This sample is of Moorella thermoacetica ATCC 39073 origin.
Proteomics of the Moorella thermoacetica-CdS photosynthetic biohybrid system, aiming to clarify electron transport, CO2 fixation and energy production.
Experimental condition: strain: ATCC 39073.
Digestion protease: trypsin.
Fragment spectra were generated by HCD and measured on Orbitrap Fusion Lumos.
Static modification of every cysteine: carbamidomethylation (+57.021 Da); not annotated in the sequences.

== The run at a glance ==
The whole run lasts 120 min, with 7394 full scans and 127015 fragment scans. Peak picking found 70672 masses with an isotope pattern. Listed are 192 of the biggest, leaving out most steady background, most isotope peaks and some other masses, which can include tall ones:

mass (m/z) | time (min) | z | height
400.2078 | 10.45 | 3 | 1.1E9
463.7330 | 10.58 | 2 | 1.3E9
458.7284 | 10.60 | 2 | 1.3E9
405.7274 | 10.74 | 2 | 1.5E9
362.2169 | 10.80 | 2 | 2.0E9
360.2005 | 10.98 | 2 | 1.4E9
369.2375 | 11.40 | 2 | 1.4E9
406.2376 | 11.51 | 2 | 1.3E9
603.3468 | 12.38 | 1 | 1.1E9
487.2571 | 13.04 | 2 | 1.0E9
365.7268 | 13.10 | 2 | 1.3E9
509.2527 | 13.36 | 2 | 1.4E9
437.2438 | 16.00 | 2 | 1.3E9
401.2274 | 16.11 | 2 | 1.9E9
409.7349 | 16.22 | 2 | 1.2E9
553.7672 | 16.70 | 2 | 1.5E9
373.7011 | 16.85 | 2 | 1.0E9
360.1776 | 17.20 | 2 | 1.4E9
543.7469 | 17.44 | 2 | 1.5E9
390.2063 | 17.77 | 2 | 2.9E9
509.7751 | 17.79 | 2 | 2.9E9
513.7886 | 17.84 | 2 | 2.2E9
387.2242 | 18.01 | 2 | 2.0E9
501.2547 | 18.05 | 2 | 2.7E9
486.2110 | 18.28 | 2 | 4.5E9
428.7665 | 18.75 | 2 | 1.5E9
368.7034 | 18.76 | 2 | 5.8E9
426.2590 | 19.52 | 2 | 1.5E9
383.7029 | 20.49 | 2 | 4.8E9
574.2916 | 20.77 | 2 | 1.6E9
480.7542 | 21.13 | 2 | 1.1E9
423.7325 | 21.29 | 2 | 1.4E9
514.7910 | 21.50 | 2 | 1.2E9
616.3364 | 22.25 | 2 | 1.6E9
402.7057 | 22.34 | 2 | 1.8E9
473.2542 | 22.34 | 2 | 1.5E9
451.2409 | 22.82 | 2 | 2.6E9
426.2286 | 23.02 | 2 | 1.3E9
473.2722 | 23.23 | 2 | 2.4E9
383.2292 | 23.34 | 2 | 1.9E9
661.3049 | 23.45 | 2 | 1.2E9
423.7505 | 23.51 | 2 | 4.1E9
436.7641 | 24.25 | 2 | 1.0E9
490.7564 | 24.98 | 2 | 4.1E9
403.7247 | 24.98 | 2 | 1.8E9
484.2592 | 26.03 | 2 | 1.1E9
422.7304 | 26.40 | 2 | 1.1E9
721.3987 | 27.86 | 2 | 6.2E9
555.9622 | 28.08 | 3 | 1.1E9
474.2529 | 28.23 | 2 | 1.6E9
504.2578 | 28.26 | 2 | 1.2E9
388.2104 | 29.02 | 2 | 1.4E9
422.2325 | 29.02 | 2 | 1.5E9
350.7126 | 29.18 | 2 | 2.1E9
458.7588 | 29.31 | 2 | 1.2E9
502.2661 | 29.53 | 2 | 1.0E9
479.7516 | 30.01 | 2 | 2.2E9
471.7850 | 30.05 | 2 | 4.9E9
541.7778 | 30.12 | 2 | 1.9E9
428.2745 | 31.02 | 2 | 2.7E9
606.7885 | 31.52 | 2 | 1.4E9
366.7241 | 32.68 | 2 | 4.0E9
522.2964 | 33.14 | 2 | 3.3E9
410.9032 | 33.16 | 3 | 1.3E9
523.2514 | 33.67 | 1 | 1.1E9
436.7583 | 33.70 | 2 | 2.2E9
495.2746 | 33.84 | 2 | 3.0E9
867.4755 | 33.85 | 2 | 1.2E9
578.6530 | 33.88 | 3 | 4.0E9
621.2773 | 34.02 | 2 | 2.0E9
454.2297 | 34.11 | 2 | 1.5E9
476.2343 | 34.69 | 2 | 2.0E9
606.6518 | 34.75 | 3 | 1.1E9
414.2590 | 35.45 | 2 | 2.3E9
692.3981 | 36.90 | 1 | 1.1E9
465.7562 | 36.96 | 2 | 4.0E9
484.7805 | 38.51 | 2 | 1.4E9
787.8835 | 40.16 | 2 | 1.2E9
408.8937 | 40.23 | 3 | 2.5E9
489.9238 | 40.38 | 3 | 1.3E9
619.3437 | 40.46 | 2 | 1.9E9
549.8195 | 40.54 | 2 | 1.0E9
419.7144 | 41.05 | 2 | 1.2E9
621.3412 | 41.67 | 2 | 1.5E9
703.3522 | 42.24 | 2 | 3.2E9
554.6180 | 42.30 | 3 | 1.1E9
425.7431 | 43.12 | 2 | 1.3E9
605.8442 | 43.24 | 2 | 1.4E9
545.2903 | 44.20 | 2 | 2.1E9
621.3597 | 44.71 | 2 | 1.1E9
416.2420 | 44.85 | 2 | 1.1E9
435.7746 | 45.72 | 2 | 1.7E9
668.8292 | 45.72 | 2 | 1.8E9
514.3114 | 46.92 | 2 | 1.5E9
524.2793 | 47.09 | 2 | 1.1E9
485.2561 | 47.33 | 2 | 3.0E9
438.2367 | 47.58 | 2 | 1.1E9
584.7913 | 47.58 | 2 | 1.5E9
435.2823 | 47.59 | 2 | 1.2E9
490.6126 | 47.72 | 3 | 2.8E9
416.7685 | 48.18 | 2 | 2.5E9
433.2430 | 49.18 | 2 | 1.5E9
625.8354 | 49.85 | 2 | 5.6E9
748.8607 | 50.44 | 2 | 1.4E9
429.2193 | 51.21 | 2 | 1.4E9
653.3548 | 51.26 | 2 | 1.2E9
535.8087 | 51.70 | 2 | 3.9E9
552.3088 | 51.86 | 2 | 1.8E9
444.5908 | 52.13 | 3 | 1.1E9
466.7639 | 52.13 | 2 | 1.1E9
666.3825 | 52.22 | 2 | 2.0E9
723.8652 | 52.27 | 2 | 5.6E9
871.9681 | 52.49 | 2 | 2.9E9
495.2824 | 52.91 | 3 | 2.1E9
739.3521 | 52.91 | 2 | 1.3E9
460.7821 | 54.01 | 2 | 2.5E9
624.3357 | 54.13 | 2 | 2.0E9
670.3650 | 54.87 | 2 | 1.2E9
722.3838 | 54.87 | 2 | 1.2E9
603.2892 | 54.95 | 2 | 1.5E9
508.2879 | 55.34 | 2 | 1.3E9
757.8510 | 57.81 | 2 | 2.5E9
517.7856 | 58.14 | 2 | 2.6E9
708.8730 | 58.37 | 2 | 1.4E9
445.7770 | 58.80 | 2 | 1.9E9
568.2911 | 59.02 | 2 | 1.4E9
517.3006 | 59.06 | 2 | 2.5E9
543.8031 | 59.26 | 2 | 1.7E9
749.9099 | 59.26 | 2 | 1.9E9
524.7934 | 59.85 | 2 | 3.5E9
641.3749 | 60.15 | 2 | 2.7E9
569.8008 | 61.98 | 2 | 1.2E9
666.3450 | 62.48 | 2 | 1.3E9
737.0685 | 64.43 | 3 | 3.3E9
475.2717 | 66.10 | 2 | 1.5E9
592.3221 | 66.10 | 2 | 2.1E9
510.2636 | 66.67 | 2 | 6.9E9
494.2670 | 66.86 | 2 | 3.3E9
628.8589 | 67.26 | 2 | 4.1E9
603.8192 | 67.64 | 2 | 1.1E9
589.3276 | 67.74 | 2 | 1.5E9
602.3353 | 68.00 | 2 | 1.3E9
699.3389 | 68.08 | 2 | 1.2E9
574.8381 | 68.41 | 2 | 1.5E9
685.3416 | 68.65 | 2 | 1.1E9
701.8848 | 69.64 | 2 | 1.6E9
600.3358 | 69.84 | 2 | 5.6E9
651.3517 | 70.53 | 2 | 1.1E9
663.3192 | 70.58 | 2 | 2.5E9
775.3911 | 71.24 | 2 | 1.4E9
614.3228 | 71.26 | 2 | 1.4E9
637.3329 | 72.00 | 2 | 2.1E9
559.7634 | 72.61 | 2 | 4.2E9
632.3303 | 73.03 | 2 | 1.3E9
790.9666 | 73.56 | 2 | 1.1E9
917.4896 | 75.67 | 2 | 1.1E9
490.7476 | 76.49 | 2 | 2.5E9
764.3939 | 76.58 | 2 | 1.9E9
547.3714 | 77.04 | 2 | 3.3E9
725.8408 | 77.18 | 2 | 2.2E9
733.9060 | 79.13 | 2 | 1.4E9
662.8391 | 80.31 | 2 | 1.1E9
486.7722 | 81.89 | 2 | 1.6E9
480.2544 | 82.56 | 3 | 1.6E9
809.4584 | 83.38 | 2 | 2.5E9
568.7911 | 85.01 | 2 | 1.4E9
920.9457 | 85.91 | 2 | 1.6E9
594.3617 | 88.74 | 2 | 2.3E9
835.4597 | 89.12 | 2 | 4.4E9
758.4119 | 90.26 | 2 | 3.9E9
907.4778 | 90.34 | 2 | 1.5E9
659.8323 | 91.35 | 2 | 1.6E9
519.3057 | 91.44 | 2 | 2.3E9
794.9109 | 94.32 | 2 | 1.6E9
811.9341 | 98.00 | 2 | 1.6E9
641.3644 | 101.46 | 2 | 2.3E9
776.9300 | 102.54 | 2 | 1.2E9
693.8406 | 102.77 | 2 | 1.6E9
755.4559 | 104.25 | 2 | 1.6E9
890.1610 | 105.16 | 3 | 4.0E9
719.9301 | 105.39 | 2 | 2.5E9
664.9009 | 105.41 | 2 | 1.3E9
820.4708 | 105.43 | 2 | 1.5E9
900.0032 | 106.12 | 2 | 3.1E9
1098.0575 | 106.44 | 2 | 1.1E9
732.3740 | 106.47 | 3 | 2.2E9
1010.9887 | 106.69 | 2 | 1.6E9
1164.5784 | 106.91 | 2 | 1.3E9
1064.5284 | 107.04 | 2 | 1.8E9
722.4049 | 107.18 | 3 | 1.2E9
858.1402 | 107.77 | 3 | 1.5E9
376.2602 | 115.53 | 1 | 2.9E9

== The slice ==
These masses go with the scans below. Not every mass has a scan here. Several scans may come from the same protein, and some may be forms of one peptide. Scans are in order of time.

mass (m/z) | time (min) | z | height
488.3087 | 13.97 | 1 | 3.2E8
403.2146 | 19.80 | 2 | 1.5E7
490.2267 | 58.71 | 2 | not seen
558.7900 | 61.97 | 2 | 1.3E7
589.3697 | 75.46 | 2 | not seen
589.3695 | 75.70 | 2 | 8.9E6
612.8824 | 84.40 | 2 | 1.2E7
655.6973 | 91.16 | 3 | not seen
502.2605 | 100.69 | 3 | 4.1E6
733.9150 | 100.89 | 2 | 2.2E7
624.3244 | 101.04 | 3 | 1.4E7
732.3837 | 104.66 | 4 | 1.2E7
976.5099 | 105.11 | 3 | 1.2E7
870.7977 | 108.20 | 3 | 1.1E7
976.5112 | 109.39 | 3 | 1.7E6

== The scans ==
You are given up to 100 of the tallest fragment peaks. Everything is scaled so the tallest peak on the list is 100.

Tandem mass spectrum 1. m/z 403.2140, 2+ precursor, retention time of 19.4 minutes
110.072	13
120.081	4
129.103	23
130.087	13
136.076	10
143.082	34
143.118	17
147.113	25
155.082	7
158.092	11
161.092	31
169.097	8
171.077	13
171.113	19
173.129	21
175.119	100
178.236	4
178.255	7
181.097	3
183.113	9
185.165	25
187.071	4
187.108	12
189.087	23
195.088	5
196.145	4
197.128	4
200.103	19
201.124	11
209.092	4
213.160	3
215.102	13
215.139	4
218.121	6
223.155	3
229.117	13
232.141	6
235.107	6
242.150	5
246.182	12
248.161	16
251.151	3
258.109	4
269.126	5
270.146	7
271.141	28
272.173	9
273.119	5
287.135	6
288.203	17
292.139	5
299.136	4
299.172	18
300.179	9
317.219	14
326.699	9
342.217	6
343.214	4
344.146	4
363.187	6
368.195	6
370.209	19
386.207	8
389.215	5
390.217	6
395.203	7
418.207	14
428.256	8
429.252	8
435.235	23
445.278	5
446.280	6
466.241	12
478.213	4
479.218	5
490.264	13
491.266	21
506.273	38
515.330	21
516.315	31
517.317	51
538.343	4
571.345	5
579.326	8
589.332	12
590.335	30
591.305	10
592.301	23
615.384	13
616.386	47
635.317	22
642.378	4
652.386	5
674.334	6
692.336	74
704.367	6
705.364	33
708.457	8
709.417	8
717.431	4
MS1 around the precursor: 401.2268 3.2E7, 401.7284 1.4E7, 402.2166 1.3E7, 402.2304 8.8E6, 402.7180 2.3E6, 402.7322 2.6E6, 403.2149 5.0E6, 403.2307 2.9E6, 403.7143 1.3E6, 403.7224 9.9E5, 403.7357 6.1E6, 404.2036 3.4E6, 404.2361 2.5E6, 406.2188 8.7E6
Fragment annotation:
m/z 175.119: y1 +R
m/z 435.235: y3 +PY
m/z 506.273: y4 +A
m/z 635.317: y5 +E
m/z 692.336: y6 +G
m/z 171.113: b2 +LG
m/z 158.092: y1-NH3
m/z 418.207: y3-NH3
m/z 143.118: a2
m/z 258.109: int GEA
m/z 136.076: immonium Y
Putative peptide: LGEAPYR
Confidence in the match: 98%
Other possibilities: none
Source protein: Probable dual-specificity RNA methyltransferase RlmN (rlmN, Q2RK16)

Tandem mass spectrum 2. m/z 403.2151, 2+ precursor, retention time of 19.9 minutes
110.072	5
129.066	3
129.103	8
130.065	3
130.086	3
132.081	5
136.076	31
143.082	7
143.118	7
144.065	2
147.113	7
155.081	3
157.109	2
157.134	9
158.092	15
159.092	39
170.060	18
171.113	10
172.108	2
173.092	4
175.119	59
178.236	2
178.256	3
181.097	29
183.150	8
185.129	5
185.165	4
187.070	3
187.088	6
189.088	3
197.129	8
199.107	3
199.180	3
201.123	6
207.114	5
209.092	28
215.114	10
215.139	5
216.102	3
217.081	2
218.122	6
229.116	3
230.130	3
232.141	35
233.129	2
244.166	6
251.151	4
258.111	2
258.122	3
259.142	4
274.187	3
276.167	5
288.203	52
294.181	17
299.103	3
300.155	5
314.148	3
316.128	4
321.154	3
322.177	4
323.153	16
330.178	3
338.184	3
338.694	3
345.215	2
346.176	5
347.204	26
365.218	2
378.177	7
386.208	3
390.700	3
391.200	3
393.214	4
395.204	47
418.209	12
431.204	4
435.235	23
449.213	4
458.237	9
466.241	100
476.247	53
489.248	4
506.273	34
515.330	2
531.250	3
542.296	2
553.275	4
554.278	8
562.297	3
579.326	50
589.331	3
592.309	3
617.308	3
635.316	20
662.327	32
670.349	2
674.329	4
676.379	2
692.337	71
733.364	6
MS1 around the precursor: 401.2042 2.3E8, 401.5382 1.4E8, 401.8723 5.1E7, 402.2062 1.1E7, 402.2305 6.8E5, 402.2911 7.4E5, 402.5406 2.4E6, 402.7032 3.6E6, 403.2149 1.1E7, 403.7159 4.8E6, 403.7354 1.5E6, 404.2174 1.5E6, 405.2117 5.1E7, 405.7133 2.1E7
Same precursor as scan 1 and at about the same time. Recurring here: scan 1's b2, y1, y3, y4, y5 and y6.
Fragment annotation:
m/z 175.119: y1 +R
m/z 338.184: y2 +Y
m/z 435.235: y3 +P
m/z 506.273: y4 +A
m/z 635.316: y5 +E
m/z 692.337: y6 +G
m/z 171.113: b2 +LG
m/z 300.155: b3 +E
m/z 157.109: y1-H2O
m/z 158.092: y1-NH3
m/z 321.154: y2-NH3
m/z 418.209: y3-NH3
m/z 489.248: y4-NH3
m/z 617.308: y5-H2O
m/z 674.329: y6-H2O
m/z 143.118: a2
m/z 258.111: int GEA
m/z 136.076: immonium Y
Putative peptide: LGEAPYR
Confidence in the match: 98%
Other possibilities: none
Source protein: Probable dual-specificity RNA methyltransferase RlmN (rlmN, Q2RK16)
Looks chimeric with: EPIAYGR, 2+, precursor 403.21. Ions: y2 232.141, y3 395.204, y4 466.241, y5 579.326, y6 676.379

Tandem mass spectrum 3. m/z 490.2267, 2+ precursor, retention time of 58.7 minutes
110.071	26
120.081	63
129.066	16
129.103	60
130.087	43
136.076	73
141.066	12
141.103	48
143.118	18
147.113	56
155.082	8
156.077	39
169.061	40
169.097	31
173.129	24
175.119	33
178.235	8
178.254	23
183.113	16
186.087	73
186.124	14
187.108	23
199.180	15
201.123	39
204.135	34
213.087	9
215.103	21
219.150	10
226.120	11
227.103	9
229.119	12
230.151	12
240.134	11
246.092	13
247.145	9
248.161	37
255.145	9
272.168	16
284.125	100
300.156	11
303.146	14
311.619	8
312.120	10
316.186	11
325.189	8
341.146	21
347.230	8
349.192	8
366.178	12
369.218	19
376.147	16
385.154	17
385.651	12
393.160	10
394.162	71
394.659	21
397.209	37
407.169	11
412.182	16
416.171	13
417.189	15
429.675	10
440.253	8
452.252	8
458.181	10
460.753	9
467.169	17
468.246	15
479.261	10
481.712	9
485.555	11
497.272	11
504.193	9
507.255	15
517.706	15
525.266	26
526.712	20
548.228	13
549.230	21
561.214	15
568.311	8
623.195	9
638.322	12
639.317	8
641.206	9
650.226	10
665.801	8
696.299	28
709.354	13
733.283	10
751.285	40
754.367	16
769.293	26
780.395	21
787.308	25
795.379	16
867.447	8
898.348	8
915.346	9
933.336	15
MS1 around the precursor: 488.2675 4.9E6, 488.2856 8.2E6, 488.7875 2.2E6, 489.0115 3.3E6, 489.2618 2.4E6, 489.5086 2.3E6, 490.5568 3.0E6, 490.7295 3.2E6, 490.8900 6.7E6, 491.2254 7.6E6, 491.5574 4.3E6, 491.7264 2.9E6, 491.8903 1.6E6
Fragment annotation:
m/z 156.077: y1 +H
m/z 303.146: y2 +F
m/z 417.189: y3 +N
m/z 548.228: y4 +M
m/z 186.087: b2 +GQ
m/z 169.061: b2-NH3
m/z 481.712: parent-NH3++
m/z 110.071: immonium H
m/z 120.081: immonium F
Putative peptide: GQVFMNFH
Confidence in the match: 70%
Other possibilities: none
Source protein: NADP(+)-dependent formate dehydrogenase subunit alpha (fdhA, P77908), if the peptide is right

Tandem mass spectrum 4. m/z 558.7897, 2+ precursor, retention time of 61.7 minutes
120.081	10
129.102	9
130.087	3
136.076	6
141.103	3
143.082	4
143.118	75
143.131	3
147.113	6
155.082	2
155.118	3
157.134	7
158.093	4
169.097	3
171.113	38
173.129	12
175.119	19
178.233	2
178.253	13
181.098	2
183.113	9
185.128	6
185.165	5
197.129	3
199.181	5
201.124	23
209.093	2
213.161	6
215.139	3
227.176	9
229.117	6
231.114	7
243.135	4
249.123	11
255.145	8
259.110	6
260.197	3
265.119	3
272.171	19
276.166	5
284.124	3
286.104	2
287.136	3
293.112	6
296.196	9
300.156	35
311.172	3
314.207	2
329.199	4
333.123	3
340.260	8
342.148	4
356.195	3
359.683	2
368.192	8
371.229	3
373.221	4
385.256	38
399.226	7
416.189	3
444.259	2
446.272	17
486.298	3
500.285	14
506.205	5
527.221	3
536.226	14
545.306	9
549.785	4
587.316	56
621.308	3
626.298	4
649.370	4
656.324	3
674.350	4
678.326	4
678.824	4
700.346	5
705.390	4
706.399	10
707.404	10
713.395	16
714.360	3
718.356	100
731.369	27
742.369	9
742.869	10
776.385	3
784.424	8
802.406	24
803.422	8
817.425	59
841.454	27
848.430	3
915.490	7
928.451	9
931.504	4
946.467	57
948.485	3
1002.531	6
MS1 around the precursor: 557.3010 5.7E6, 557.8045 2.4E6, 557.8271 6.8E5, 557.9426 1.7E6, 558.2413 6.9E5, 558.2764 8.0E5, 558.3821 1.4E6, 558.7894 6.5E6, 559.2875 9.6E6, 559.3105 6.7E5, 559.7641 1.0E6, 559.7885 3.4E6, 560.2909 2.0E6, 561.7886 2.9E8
Fragment annotation:
m/z 175.119: y1 +R
m/z 272.171: y2 +P
m/z 385.256: y3 +L
m/z 500.285: y4 +D
m/z 587.316: y5 +S
m/z 718.356: y6 +M
m/z 359.683: y6++
m/z 817.425: y7 +V
m/z 946.467: y8 +E
m/z 171.113: b2 +GI
m/z 300.156: b3 +E
m/z 399.226: b4 +V
m/z 158.093: y1-NH3
m/z 255.145: y2-NH3
m/z 700.346: y6-H2O
m/z 928.451: y8-H2O
m/z 143.118: a2
m/z 371.229: a4
m/z 549.785: parent-H2O++
m/z 201.124: int EV-CO
m/z 215.139: int IE-CO
m/z 229.117: int EV
m/z 243.135: int IE
Putative peptide: GIEVMSDLPR
Confidence in the match: 99%
Other possibilities: none
Source protein: Probable dual-specificity RNA methyltransferase RlmN (rlmN, Q2RK16)

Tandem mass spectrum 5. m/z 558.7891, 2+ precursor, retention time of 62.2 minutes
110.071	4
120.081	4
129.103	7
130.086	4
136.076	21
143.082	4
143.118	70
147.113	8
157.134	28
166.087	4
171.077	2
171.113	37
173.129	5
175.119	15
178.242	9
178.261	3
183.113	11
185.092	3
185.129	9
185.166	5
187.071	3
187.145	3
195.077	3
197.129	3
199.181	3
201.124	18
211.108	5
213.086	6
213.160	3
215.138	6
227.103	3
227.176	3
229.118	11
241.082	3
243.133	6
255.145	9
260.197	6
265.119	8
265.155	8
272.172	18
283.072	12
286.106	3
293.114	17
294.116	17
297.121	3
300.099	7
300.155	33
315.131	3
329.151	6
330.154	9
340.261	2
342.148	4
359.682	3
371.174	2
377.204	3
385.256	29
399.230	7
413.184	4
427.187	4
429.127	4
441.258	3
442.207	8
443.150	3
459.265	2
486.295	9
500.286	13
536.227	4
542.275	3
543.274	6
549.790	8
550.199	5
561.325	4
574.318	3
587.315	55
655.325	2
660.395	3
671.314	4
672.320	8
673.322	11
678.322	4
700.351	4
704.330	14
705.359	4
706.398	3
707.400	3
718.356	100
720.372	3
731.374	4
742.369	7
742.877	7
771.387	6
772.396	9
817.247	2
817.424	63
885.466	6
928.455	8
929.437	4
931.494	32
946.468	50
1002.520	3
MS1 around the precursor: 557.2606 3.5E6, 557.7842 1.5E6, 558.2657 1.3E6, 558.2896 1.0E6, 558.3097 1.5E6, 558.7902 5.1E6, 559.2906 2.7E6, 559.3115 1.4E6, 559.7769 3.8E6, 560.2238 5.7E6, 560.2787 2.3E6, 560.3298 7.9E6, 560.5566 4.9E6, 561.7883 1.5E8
The same precursor as scan 4. Shared peaks include scan 4's y2, y3, y4, y5, y6, y6++, y7 and y8.
Fragment annotation:
m/z 175.119: y1 +R
m/z 272.172: y2 +P
m/z 385.256: y3 +L
m/z 500.286: y4 +D
m/z 587.315: y5 +S
m/z 718.356: y6 +M
m/z 359.682: y6++
m/z 817.424: y7 +V
m/z 946.468: y8 +E
m/z 171.113: b2 +GI
m/z 300.155: b3 +E
m/z 255.145: y2-NH3
m/z 700.351: y6-H2O
m/z 928.455: y8-H2O
m/z 929.437: y8-NH3
m/z 143.118: a2
m/z 549.790: parent-H2O++
m/z 201.124: int EV-CO
m/z 211.108: int EV-H2O
m/z 215.138: int IE-CO
m/z 229.118: int EV
m/z 243.133: int IE
Putative peptide: GIEVMSDLPR
Confidence in the match: 99%
Other possibilities: none
Source protein: Probable dual-specificity RNA methyltransferase RlmN (rlmN, Q2RK16)

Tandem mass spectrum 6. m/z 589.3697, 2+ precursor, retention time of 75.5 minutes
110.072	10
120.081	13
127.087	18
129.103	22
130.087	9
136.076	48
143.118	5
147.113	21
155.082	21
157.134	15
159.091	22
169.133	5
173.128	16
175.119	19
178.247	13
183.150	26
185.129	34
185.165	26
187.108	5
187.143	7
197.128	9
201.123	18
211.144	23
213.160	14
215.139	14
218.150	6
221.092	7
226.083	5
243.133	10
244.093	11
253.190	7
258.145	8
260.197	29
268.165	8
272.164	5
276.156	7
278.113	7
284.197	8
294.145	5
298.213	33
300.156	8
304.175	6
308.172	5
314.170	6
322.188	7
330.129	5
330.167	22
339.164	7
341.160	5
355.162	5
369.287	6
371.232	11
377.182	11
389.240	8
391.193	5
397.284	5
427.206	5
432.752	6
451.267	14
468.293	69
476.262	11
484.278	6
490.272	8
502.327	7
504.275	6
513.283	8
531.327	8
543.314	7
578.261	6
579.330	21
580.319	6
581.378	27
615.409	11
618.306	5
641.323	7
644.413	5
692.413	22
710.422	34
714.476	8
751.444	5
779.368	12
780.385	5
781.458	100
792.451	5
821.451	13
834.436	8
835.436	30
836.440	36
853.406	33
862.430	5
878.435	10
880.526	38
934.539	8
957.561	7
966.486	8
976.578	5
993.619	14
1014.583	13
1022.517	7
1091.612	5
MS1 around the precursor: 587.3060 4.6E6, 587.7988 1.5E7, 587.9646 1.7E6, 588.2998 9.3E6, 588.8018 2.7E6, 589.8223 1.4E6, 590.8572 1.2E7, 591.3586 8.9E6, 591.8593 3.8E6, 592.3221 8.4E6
Fragment annotation:
m/z 175.119: y1 +R
m/z 468.293: y4 +PPV
m/z 581.378: y5 +L
m/z 710.422: y6 +E
m/z 781.458: y7 +A
m/z 880.526: y8 +V
m/z 993.619: y9 +L
m/z 185.129: b2 +LA
m/z 298.213: b3 +L
m/z 397.284: b4 +V
m/z 451.267: y4-NH3
m/z 692.413: y6-H2O
m/z 976.578: y9-NH3
m/z 157.134: a2
m/z 369.287: a4
m/z 284.197: int ALV
m/z 300.156: int VAE
m/z 314.170: int AEL
Putative peptide: LALVAELPPVR
Confidence in the match: 99%
Other possibilities: none
Source protein: Probable dual-specificity RNA methyltransferase RlmN (rlmN, Q2RK16)

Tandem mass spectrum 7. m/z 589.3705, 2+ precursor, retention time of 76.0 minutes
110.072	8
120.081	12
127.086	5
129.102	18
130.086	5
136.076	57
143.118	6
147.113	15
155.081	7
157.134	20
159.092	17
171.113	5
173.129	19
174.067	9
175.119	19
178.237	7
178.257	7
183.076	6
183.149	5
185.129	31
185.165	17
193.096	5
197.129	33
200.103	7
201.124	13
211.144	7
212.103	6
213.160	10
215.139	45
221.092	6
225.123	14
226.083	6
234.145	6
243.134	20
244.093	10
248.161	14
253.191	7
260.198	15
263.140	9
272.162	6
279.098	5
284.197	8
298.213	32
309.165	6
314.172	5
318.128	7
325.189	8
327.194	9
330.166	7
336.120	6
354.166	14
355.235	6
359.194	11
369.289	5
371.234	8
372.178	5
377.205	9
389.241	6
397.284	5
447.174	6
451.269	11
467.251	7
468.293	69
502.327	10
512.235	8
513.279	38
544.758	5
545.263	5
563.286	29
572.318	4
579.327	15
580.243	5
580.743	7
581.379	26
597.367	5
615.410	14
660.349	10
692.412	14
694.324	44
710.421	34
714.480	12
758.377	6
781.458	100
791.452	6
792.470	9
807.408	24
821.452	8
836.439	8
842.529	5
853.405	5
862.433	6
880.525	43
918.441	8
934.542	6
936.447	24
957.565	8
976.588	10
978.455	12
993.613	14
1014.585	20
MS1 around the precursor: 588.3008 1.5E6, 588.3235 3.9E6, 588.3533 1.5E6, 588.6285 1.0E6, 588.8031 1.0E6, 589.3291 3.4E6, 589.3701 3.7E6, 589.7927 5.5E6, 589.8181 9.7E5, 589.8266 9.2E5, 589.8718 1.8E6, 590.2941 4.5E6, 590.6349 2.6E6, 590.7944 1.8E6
The same precursor as scan 6. Recurring here: scan 6's b4, y1, y4, y5, y6, y7, y8 and y9.
Fragment annotation:
m/z 175.119: y1 +R
m/z 468.293: y4 +PPV
m/z 581.379: y5 +L
m/z 710.421: y6 +E
m/z 781.458: y7 +A
m/z 880.525: y8 +V
m/z 993.613: y9 +L
m/z 185.129: b2 +LA
m/z 298.213: b3 +L
m/z 397.284: b4 +V
m/z 597.367: b6 +AE
m/z 451.269: y4-NH3
m/z 692.412: y6-H2O
m/z 976.588: y9-NH3
m/z 157.134: a2
m/z 369.289: a4
m/z 284.197: int ALV
m/z 314.172: int AEL
m/z 355.235: int ALVA
Putative peptide: LALVAELPPVR
Confidence in the match: 99%
Other possibilities: none
Source protein: Probable dual-specificity RNA methyltransferase RlmN (rlmN, Q2RK16)
Looks chimeric with: ELEIMWETK, 2+, precursor 589.79. Ions: y1 147.113, b2 243.134, y2 248.161, b3 372.178, y3 377.205, y4 563.286, y5 694.324, y6 807.408, y7 936.447

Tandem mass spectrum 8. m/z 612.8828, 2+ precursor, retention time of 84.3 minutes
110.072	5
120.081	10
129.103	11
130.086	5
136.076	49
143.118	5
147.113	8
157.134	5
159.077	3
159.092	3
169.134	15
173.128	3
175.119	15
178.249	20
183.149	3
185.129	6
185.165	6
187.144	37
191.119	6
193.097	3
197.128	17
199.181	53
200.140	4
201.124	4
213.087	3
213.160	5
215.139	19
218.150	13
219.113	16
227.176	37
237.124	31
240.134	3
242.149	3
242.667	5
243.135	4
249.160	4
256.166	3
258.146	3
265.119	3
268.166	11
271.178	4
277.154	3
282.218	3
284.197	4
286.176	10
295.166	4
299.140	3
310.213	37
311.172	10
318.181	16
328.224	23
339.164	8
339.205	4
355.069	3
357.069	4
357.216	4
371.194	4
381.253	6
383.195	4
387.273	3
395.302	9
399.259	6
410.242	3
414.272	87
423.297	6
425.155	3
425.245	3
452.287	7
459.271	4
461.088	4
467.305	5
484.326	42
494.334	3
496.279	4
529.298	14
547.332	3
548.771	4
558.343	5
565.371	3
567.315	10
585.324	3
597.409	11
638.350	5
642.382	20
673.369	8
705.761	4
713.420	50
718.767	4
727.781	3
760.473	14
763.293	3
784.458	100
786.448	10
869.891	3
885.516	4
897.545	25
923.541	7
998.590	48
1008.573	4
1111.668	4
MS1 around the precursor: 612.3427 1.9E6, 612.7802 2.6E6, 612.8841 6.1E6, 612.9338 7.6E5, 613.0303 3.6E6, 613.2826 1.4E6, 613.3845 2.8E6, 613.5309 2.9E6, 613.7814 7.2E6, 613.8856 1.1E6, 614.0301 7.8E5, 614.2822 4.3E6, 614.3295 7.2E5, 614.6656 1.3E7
Fragment annotation:
m/z 147.113: y1 +K
m/z 218.150: y2 +A
m/z 414.272: y4 +PV
m/z 529.298: y5 +D
m/z 642.382: y6 +L
m/z 713.420: y7 +A
m/z 357.216: y7++
m/z 784.458: y8 +A
m/z 897.545: y9 +I
m/z 998.590: y10 +T
m/z 1111.668: y11 +L
m/z 227.176: b2 +LL
m/z 328.224: b3 +T
m/z 129.103: y1-H2O
m/z 130.086: y1-NH3
m/z 200.140: y2-H2O
m/z 201.124: y2-NH3
m/z 547.332: y11-H2O++
m/z 310.213: b3-H2O
m/z 423.297: b4-H2O
m/z 494.334: b5-H2O
m/z 565.371: b6-H2O
m/z 199.181: a2
m/z 157.134: int IA-CO
m/z 169.134: int PV-CO
m/z 185.129: int IA
m/z 187.144: int LT-CO
m/z 197.128: int PV
m/z 213.087: int DP
m/z 215.139: int LT
m/z 256.166: int IAA
m/z 268.166: int PVA
m/z 286.176: int TIA
m/z 371.194: int AALD
m/z 383.195: int DPVA
m/z 399.259: int LTIA
Putative peptide: LLTIAALDPVAK
Confidence in the match: 99%
Other possibilities: none
Source protein: NADP(+)-dependent formate dehydrogenase subunit alpha (fdhA, P77908)

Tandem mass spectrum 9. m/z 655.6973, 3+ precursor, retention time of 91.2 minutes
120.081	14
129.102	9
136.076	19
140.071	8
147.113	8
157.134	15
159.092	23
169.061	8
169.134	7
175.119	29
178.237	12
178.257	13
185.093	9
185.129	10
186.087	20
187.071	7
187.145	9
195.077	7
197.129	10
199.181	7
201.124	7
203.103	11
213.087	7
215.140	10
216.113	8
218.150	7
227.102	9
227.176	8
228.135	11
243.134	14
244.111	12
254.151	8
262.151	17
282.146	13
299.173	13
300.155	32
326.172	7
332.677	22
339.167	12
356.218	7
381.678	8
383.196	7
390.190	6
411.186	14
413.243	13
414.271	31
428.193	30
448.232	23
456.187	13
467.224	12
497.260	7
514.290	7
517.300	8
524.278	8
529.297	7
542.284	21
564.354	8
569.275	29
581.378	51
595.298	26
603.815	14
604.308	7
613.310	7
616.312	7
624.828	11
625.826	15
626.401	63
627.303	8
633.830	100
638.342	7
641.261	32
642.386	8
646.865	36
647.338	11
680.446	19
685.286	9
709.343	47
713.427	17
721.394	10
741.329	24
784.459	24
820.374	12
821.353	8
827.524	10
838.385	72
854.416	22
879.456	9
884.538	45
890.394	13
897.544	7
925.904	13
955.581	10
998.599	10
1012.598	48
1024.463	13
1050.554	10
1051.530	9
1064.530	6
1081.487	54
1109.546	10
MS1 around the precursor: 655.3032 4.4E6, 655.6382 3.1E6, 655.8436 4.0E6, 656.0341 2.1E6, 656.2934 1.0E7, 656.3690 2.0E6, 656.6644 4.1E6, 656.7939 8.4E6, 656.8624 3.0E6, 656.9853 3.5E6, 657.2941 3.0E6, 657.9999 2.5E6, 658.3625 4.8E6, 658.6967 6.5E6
Against scan 8, this peptide measures about 740.32 Da heavier. Shared peaks include scan 8's y2, y4, y5, y6, y7, y8, y9 and y10.
Fragment annotation:
m/z 147.113: y1 +K
m/z 218.150: y2 +A
m/z 414.271: y4 +PV
m/z 529.297: y5 +D
m/z 642.386: y6 +L
m/z 713.427: y7 +A
m/z 784.459: y8 +A
m/z 897.544: y9 +I
m/z 998.599: y10 +T
m/z 741.329: b7
m/z 854.416: b8 +L
m/z 129.102: y1-H2O
m/z 201.124: y2-NH3
m/z 1051.530: b10-NH3
m/z 120.081: immonium F
Putative peptide: FHEAAANLLTIAALDPVAK
Confidence in the match: 90%
Other possibilities: none
Source protein: NADP(+)-dependent formate dehydrogenase subunit alpha (fdhA, P77908)

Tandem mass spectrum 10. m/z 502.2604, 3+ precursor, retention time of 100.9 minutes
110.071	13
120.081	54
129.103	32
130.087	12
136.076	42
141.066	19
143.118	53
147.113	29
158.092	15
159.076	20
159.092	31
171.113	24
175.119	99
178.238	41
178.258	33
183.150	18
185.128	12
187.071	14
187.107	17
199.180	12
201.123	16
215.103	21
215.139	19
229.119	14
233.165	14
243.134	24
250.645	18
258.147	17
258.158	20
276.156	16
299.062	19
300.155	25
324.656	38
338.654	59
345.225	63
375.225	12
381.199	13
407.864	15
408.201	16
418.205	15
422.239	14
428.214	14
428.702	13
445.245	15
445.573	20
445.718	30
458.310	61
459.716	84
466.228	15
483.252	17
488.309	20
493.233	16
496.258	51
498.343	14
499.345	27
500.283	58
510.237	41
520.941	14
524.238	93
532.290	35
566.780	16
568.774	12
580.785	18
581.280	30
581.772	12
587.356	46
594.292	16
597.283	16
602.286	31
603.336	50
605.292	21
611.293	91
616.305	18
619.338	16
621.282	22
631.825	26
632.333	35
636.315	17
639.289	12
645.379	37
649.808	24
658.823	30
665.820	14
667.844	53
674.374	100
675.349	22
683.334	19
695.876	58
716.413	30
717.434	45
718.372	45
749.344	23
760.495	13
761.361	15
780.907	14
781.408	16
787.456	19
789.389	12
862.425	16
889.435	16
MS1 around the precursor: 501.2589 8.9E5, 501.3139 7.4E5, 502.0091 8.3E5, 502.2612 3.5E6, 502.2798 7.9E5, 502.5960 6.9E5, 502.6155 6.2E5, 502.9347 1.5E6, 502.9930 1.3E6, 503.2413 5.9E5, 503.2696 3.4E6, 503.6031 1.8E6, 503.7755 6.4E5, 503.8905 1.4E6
Fragment annotation:
m/z 175.119: y1 +R
m/z 345.225: y3 +AV
m/z 458.310: y4 +L
m/z 587.356: y5 +E
m/z 611.293: y10++
m/z 407.864: y10+++
m/z 667.844: y11++ +L
m/z 483.252: y12+++ +L
m/z 171.113: b2 +GL
m/z 789.389: b7
m/z 158.092: y1-NH3
m/z 602.286: y10-H2O++
m/z 658.823: y11-H2O++
m/z 143.118: a2
m/z 496.258: parent-H2O+++
m/z 408.201: y10+++ 13C
Putative peptide: GLLPQELEELAVR with a calcium ion in place of two protons (+37.947 Da) (unlocalised)
Confidence in the match: 90%
Other possibilities: none
Source protein: Probable dual-specificity RNA methyltransferase RlmN (rlmN, Q2RK16)

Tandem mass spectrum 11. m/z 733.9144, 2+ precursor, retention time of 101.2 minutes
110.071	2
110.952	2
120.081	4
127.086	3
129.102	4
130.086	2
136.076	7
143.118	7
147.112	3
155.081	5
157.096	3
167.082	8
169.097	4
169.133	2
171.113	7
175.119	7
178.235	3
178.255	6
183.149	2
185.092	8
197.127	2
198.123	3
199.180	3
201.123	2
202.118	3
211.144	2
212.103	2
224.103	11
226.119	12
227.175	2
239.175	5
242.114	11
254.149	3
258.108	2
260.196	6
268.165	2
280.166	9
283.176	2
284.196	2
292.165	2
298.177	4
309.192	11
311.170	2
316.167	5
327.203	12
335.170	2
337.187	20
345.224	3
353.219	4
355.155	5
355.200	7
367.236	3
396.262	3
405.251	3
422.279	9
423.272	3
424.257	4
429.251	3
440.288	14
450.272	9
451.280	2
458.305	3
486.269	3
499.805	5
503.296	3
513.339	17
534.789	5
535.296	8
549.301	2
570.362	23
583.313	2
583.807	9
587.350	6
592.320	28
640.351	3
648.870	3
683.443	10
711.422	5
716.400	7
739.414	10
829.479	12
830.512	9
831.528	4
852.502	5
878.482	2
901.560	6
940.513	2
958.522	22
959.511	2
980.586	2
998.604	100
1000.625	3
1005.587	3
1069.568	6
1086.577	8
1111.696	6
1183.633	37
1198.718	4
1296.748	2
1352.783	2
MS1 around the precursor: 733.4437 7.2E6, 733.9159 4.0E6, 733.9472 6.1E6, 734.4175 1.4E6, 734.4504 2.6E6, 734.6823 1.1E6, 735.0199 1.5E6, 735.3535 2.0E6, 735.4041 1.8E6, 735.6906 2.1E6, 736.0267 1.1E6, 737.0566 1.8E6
Relative to scan 10, the neutral mass is about 37.95 Da lighter. Recurring here: scan 10's b2, y1, y3, y4 and y5. Moved by the same mass, divided by the ion's charge: that scan's y10++ to 592.320, y11++ to 648.870.
Fragment annotation:
m/z 175.119: y1 +R
m/z 345.224: y3 +AV
m/z 458.305: y4 +L
m/z 587.350: y5 +E
m/z 716.400: y6 +E
m/z 829.479: y7 +L
m/z 958.522: y8 +E
m/z 1086.577: y9 +Q
m/z 1183.633: y10 +P
m/z 592.320: y10++
m/z 648.870: y11++ +L
m/z 171.113: b2 +GL
m/z 284.196: b3 +L
m/z 940.513: y8-H2O
m/z 534.789: y9-H2O++
m/z 583.313: y10-H2O++
m/z 583.807: y10-NH3++
m/z 640.351: y11-NH3++
m/z 143.118: a2
Putative peptide: GLLPQELEELAVR
Confidence in the match: 99%
Other possibilities: none
Source protein: Probable dual-specificity RNA methyltransferase RlmN (rlmN, Q2RK16)

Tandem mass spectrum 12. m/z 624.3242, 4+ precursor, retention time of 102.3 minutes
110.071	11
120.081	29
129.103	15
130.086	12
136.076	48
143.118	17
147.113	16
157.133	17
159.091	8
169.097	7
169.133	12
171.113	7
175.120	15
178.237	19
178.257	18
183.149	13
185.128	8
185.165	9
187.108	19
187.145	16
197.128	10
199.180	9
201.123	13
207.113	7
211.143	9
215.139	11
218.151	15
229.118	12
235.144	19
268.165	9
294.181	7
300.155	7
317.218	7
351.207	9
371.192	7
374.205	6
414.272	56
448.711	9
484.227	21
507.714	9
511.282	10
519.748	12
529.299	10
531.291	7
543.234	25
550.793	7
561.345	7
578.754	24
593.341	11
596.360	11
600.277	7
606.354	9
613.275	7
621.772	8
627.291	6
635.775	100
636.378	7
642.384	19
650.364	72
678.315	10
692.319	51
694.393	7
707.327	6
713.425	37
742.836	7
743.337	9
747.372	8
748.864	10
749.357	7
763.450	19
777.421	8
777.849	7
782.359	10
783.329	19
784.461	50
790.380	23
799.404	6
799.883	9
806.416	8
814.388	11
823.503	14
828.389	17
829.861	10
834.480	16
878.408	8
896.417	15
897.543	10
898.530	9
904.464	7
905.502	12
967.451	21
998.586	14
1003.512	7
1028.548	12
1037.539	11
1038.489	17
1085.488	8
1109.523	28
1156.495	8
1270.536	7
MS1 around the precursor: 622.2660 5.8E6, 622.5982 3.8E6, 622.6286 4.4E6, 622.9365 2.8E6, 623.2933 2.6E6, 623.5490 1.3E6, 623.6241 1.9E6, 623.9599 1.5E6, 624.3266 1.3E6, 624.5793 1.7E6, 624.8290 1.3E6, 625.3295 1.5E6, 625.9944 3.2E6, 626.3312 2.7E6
Against scan 9, the neutral mass is about 529.20 Da heavier. Shared peaks include scan 9's y2, y4, y5, y6, y7, y8, y9 and y10. Moved by the same mass: that scan's b7 to 1270.536 (b11 here).
Fragment annotation:
m/z 147.113: y1 +K
m/z 218.151: y2 +A
m/z 317.218: y3 +V
m/z 414.272: y4 +P
m/z 529.299: y5 +D
m/z 642.384: y6 +L
m/z 713.425: y7 +A
m/z 784.461: y8 +A
m/z 897.543: y9 +I
m/z 998.586: y10 +T
m/z 507.714: b8++
m/z 543.234: b9++ +A
m/z 1156.495: b10 +A
m/z 578.754: b10++
m/z 1270.536: b11 +N
m/z 635.775: b11++
m/z 692.319: b12++ +L
m/z 748.864: b13++ +L
m/z 129.103: y1-H2O
m/z 130.086: y1-NH3
m/z 201.123: y2-NH3
m/z 511.282: y5-H2O
m/z 790.380: b14-H2O++
m/z 268.165: int PVA
m/z 300.155: int ALD
m/z 371.192: int AALD
m/z 110.071: immonium H
m/z 120.081: immonium F
Putative peptide: MNFHFHEAAANLLTIAALDPVAK
Confidence in the match: 90%
Other possibilities: none
Source protein: NADP(+)-dependent formate dehydrogenase subunit alpha (fdhA, P77908)

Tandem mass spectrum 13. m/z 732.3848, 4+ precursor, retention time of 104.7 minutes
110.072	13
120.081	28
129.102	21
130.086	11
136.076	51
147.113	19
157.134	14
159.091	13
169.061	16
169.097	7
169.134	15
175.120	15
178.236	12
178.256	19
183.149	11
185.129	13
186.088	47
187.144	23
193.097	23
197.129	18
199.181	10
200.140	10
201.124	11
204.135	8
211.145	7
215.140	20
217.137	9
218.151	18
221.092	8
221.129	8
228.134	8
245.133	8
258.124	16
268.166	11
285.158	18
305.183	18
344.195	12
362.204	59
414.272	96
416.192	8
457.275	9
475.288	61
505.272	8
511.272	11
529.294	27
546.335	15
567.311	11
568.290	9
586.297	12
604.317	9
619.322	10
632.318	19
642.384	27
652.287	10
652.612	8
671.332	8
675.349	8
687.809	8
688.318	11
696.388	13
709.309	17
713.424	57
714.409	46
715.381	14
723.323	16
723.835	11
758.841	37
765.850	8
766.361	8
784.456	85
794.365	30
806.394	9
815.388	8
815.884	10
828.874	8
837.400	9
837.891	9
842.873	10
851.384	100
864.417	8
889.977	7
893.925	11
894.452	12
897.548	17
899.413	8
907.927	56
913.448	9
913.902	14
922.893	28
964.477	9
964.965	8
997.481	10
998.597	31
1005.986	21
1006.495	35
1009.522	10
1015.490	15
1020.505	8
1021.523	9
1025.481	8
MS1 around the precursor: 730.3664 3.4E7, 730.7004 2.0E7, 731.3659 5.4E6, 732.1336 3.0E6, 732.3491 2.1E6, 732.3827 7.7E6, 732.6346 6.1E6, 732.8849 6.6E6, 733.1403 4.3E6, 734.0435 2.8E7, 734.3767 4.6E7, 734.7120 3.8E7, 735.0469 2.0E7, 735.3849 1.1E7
Fragment annotation:
m/z 147.113: y1 +K
m/z 218.151: y2 +A
m/z 414.272: y4 +PV
m/z 529.294: y5 +D
m/z 642.384: y6 +L
m/z 713.424: y7 +A
m/z 784.456: y8 +A
m/z 897.548: y9 +I
m/z 998.597: y10 +T
m/z 186.088: b2 +GQ
m/z 285.158: b3 +V
m/z 687.809: b11++
m/z 723.323: b12++ +A
m/z 758.841: b13++ +A
m/z 794.365: b14++ +A
m/z 851.384: b15++ +N
m/z 907.927: b16++ +L
m/z 964.477: b17++ +L
m/z 129.102: y1-H2O
m/z 130.086: y1-NH3
m/z 200.140: y2-H2O
m/z 201.124: y2-NH3
m/z 696.388: y7-NH3
m/z 169.061: b2-NH3
m/z 842.873: b15-NH3++
m/z 899.413: b16-NH3++
m/z 1005.986: b18-H2O++
m/z 1006.495: b18-NH3++
m/z 157.134: int IA-CO
m/z 169.134: int PV-CO
m/z 185.129: int IA
m/z 187.144: int LT-CO
m/z 197.129: int PV
m/z 215.140: int LT
m/z 228.134: int QV
m/z 268.166: int PVA
m/z 110.072: immonium H
m/z 120.081: immonium F
Putative peptide: GQVFMNFHFHEAAANLLTIAALDPVAK via the M+1 peak
Confidence in the match: 99%
Other possibilities: none
Source protein: NADP(+)-dependent formate dehydrogenase subunit alpha (fdhA, P77908)

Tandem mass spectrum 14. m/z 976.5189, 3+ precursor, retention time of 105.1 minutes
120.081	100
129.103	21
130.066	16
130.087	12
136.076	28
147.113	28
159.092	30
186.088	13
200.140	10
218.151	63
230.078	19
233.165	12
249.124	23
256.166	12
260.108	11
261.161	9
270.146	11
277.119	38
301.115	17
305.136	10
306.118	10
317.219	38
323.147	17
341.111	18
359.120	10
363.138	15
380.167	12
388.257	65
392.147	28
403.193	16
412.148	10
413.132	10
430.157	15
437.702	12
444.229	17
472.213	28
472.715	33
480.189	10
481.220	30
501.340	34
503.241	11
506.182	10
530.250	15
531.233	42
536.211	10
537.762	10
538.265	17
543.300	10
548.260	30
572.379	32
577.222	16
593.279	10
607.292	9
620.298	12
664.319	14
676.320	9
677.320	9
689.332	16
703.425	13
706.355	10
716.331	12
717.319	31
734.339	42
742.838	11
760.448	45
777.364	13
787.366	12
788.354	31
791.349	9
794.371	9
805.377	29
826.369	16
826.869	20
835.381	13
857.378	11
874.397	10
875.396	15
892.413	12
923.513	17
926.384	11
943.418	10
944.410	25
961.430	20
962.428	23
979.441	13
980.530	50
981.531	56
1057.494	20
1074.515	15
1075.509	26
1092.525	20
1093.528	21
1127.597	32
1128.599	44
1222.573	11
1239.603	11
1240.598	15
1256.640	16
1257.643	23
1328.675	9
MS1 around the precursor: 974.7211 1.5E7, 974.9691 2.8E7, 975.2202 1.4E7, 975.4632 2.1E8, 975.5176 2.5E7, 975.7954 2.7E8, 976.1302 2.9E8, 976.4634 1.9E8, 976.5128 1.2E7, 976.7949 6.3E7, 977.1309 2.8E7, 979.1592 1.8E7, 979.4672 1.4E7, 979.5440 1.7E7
Fragment annotation: nothing assigned
Putative peptide: no reliable match

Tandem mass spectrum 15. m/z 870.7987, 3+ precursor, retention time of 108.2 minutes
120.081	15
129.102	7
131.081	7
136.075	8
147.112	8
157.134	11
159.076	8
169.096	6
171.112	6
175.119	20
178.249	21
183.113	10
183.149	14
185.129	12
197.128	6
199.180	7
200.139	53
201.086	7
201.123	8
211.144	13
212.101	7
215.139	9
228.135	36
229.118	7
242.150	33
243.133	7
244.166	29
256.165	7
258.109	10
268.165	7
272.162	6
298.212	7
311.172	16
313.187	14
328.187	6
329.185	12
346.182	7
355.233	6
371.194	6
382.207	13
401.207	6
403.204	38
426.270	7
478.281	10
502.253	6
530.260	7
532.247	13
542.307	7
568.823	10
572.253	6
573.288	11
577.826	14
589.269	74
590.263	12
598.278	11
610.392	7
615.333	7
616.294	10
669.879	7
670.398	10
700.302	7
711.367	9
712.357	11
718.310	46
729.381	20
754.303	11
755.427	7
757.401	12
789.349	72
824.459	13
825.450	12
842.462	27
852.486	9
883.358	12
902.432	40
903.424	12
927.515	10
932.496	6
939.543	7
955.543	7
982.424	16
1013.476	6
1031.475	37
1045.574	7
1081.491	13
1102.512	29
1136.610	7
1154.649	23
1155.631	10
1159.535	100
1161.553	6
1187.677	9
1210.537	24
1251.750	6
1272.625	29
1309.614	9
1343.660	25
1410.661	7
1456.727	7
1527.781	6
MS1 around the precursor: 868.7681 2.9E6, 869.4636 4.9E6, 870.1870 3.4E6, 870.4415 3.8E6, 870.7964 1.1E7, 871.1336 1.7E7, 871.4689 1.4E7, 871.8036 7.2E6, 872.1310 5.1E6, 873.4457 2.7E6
Fragment annotation:
m/z 175.119: y1 +R
m/z 346.182: y3 +GN
m/z 403.204: y4 +G
m/z 532.247: y5 +E
m/z 589.269: y6 +G
m/z 718.310: y7 +E
m/z 789.349: y8 +A
m/z 902.432: y9 +L
m/z 1031.475: y10 +E
m/z 1102.512: y11 +A
m/z 1159.535: y12 +G
m/z 1272.625: y13 +L
m/z 1343.660: y14 +A
m/z 1456.727: y15 +L
m/z 1527.781: y16 +A
m/z 228.135: b2 +NL
m/z 329.185: b3 +T
m/z 616.294: b6 +ASE
m/z 729.381: b7 +I
m/z 842.462: b8 +I
m/z 955.543: b9 +L
m/z 1154.649: b11 +QA
m/z 700.302: y7-H2O
m/z 932.496: y19-H2O++
m/z 311.172: b3-H2O
m/z 382.207: b4-H2O
m/z 598.278: b6-H2O
m/z 711.367: b7-H2O
m/z 712.357: b7-NH3
m/z 824.459: b8-H2O
m/z 200.139: a2
m/z 157.134: int AL-CO
m/z 171.112: int LG
m/z 185.129: int AL
m/z 197.128: int LT-H2O
m/z 201.086: int AE
m/z 215.139: int LT
m/z 242.150: int LQ
m/z 243.133: int EI
m/z 256.165: int ALA
m/z 258.109: int GAE
m/z 298.212: int LAL
m/z 313.187: int LQA
m/z 355.233: int ILQ
m/z 371.194: int LGAE
m/z 426.270: int ILQA
Putative peptide: NLTASEIILQALALGAELAEGEGGNR
Confidence in the match: 99%
Other possibilities: none
Source protein: Probable dual-specificity RNA methyltransferase RlmN (rlmN, Q2RK16)
Looks chimeric with: GTATTVEVVEGMEFDR, 2+, precursor 870.91. Ions: b2 159.076, y7 883.358, y8 982.424, y10 1210.537, y11 1309.614, y12 1410.661

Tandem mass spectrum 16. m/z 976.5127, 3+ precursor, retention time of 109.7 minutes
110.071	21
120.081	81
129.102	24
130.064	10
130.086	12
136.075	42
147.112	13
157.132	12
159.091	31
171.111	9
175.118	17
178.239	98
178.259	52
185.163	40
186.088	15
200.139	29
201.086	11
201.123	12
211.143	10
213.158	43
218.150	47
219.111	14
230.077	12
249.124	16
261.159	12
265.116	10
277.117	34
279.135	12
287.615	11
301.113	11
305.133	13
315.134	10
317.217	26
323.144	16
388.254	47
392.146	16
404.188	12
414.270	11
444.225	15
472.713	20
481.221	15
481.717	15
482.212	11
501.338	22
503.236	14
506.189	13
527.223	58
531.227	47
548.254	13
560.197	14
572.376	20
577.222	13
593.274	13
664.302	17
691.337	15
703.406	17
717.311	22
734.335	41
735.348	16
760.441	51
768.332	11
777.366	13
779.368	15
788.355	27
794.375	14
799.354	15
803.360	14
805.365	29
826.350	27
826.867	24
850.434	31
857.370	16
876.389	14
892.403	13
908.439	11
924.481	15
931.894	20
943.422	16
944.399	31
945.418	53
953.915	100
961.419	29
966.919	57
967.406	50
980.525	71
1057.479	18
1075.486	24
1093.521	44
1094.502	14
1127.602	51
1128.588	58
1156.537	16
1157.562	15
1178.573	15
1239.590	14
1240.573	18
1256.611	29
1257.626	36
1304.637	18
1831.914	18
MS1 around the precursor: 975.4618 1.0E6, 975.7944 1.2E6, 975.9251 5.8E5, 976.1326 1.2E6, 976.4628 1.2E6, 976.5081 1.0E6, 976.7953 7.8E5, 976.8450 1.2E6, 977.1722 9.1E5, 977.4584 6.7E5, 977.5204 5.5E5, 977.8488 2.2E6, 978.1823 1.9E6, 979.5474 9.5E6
Fragment annotation:
m/z 147.112: y1 +K
m/z 218.150: y2 +A
m/z 317.217: y3 +V
m/z 414.270: y4 +P
m/z 186.088: b2 +GQ
m/z 961.419: b8
m/z 481.221: b8++
m/z 794.375: b14++
m/z 1256.611: b23++
m/z 129.102: y1-H2O
m/z 130.086: y1-NH3
m/z 200.139: y2-H2O
m/z 201.123: y2-NH3
m/z 943.422: b8-H2O
m/z 944.399: b8-NH3
m/z 472.713: b8-NH3++
m/z 110.071: immonium H
m/z 120.081: immonium F
Putative peptide: GQVFMNFHFHEAAANLLTIAALDPVAK via the M+2 peak
Confidence in the match: 30%
Other possibilities: none
Source protein: NADP(+)-dependent formate dehydrogenase subunit alpha (fdhA, P77908), if the peptide is right

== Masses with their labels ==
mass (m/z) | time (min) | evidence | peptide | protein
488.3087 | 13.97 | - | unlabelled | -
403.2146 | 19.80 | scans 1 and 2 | LGEAPYR | rlmN
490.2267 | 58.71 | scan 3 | GQVFMNFH (uncertain) | fdhA, if the peptide is right
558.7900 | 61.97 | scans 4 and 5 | GIEVMSDLPR | rlmN
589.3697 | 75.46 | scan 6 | LALVAELPPVR | rlmN
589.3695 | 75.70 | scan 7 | LALVAELPPVR | rlmN
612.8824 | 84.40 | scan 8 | LLTIAALDPVAK | fdhA
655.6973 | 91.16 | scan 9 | FHEAAANLLTIAALDPVAK | fdhA
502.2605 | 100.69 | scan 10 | GLLPQELEELAVR and a calcium ion in place of two protons (+37.947 Da), position not fixed by the fragments | rlmN
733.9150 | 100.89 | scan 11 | GLLPQELEELAVR | rlmN
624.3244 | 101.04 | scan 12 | MNFHFHEAAANLLTIAALDPVAK | fdhA
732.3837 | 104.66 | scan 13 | GQVFMNFHFHEAAANLLTIAALDPVAK via the M+1 peak | fdhA
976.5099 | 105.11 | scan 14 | unlabelled | -
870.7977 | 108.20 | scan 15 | NLTASEIILQALALGAELAEGEGGNR | rlmN
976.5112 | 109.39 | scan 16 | GQVFMNFHFHEAAANLLTIAALDPVAK via the M+2 peak (only a guess) | fdhA, if the peptide is right

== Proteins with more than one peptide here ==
- Scans 1, 2, 4, 5, 6, 7, 10, 11 and 15: 5 peptides of Probable dual-specificity RNA methyltransferase RlmN (rlmN, Q2RK16). These scans cover residues 9-28, 43-52, 58-68 and 134-159 of its 354 residues.
- Scans 8, 9, 12 and 13: 4 peptides of NADP(+)-dependent formate dehydrogenase subunit alpha (fdhA, P77908). These scans cover residues 859-885 of its 893 residues. Scans 3 and 16 may belong here too.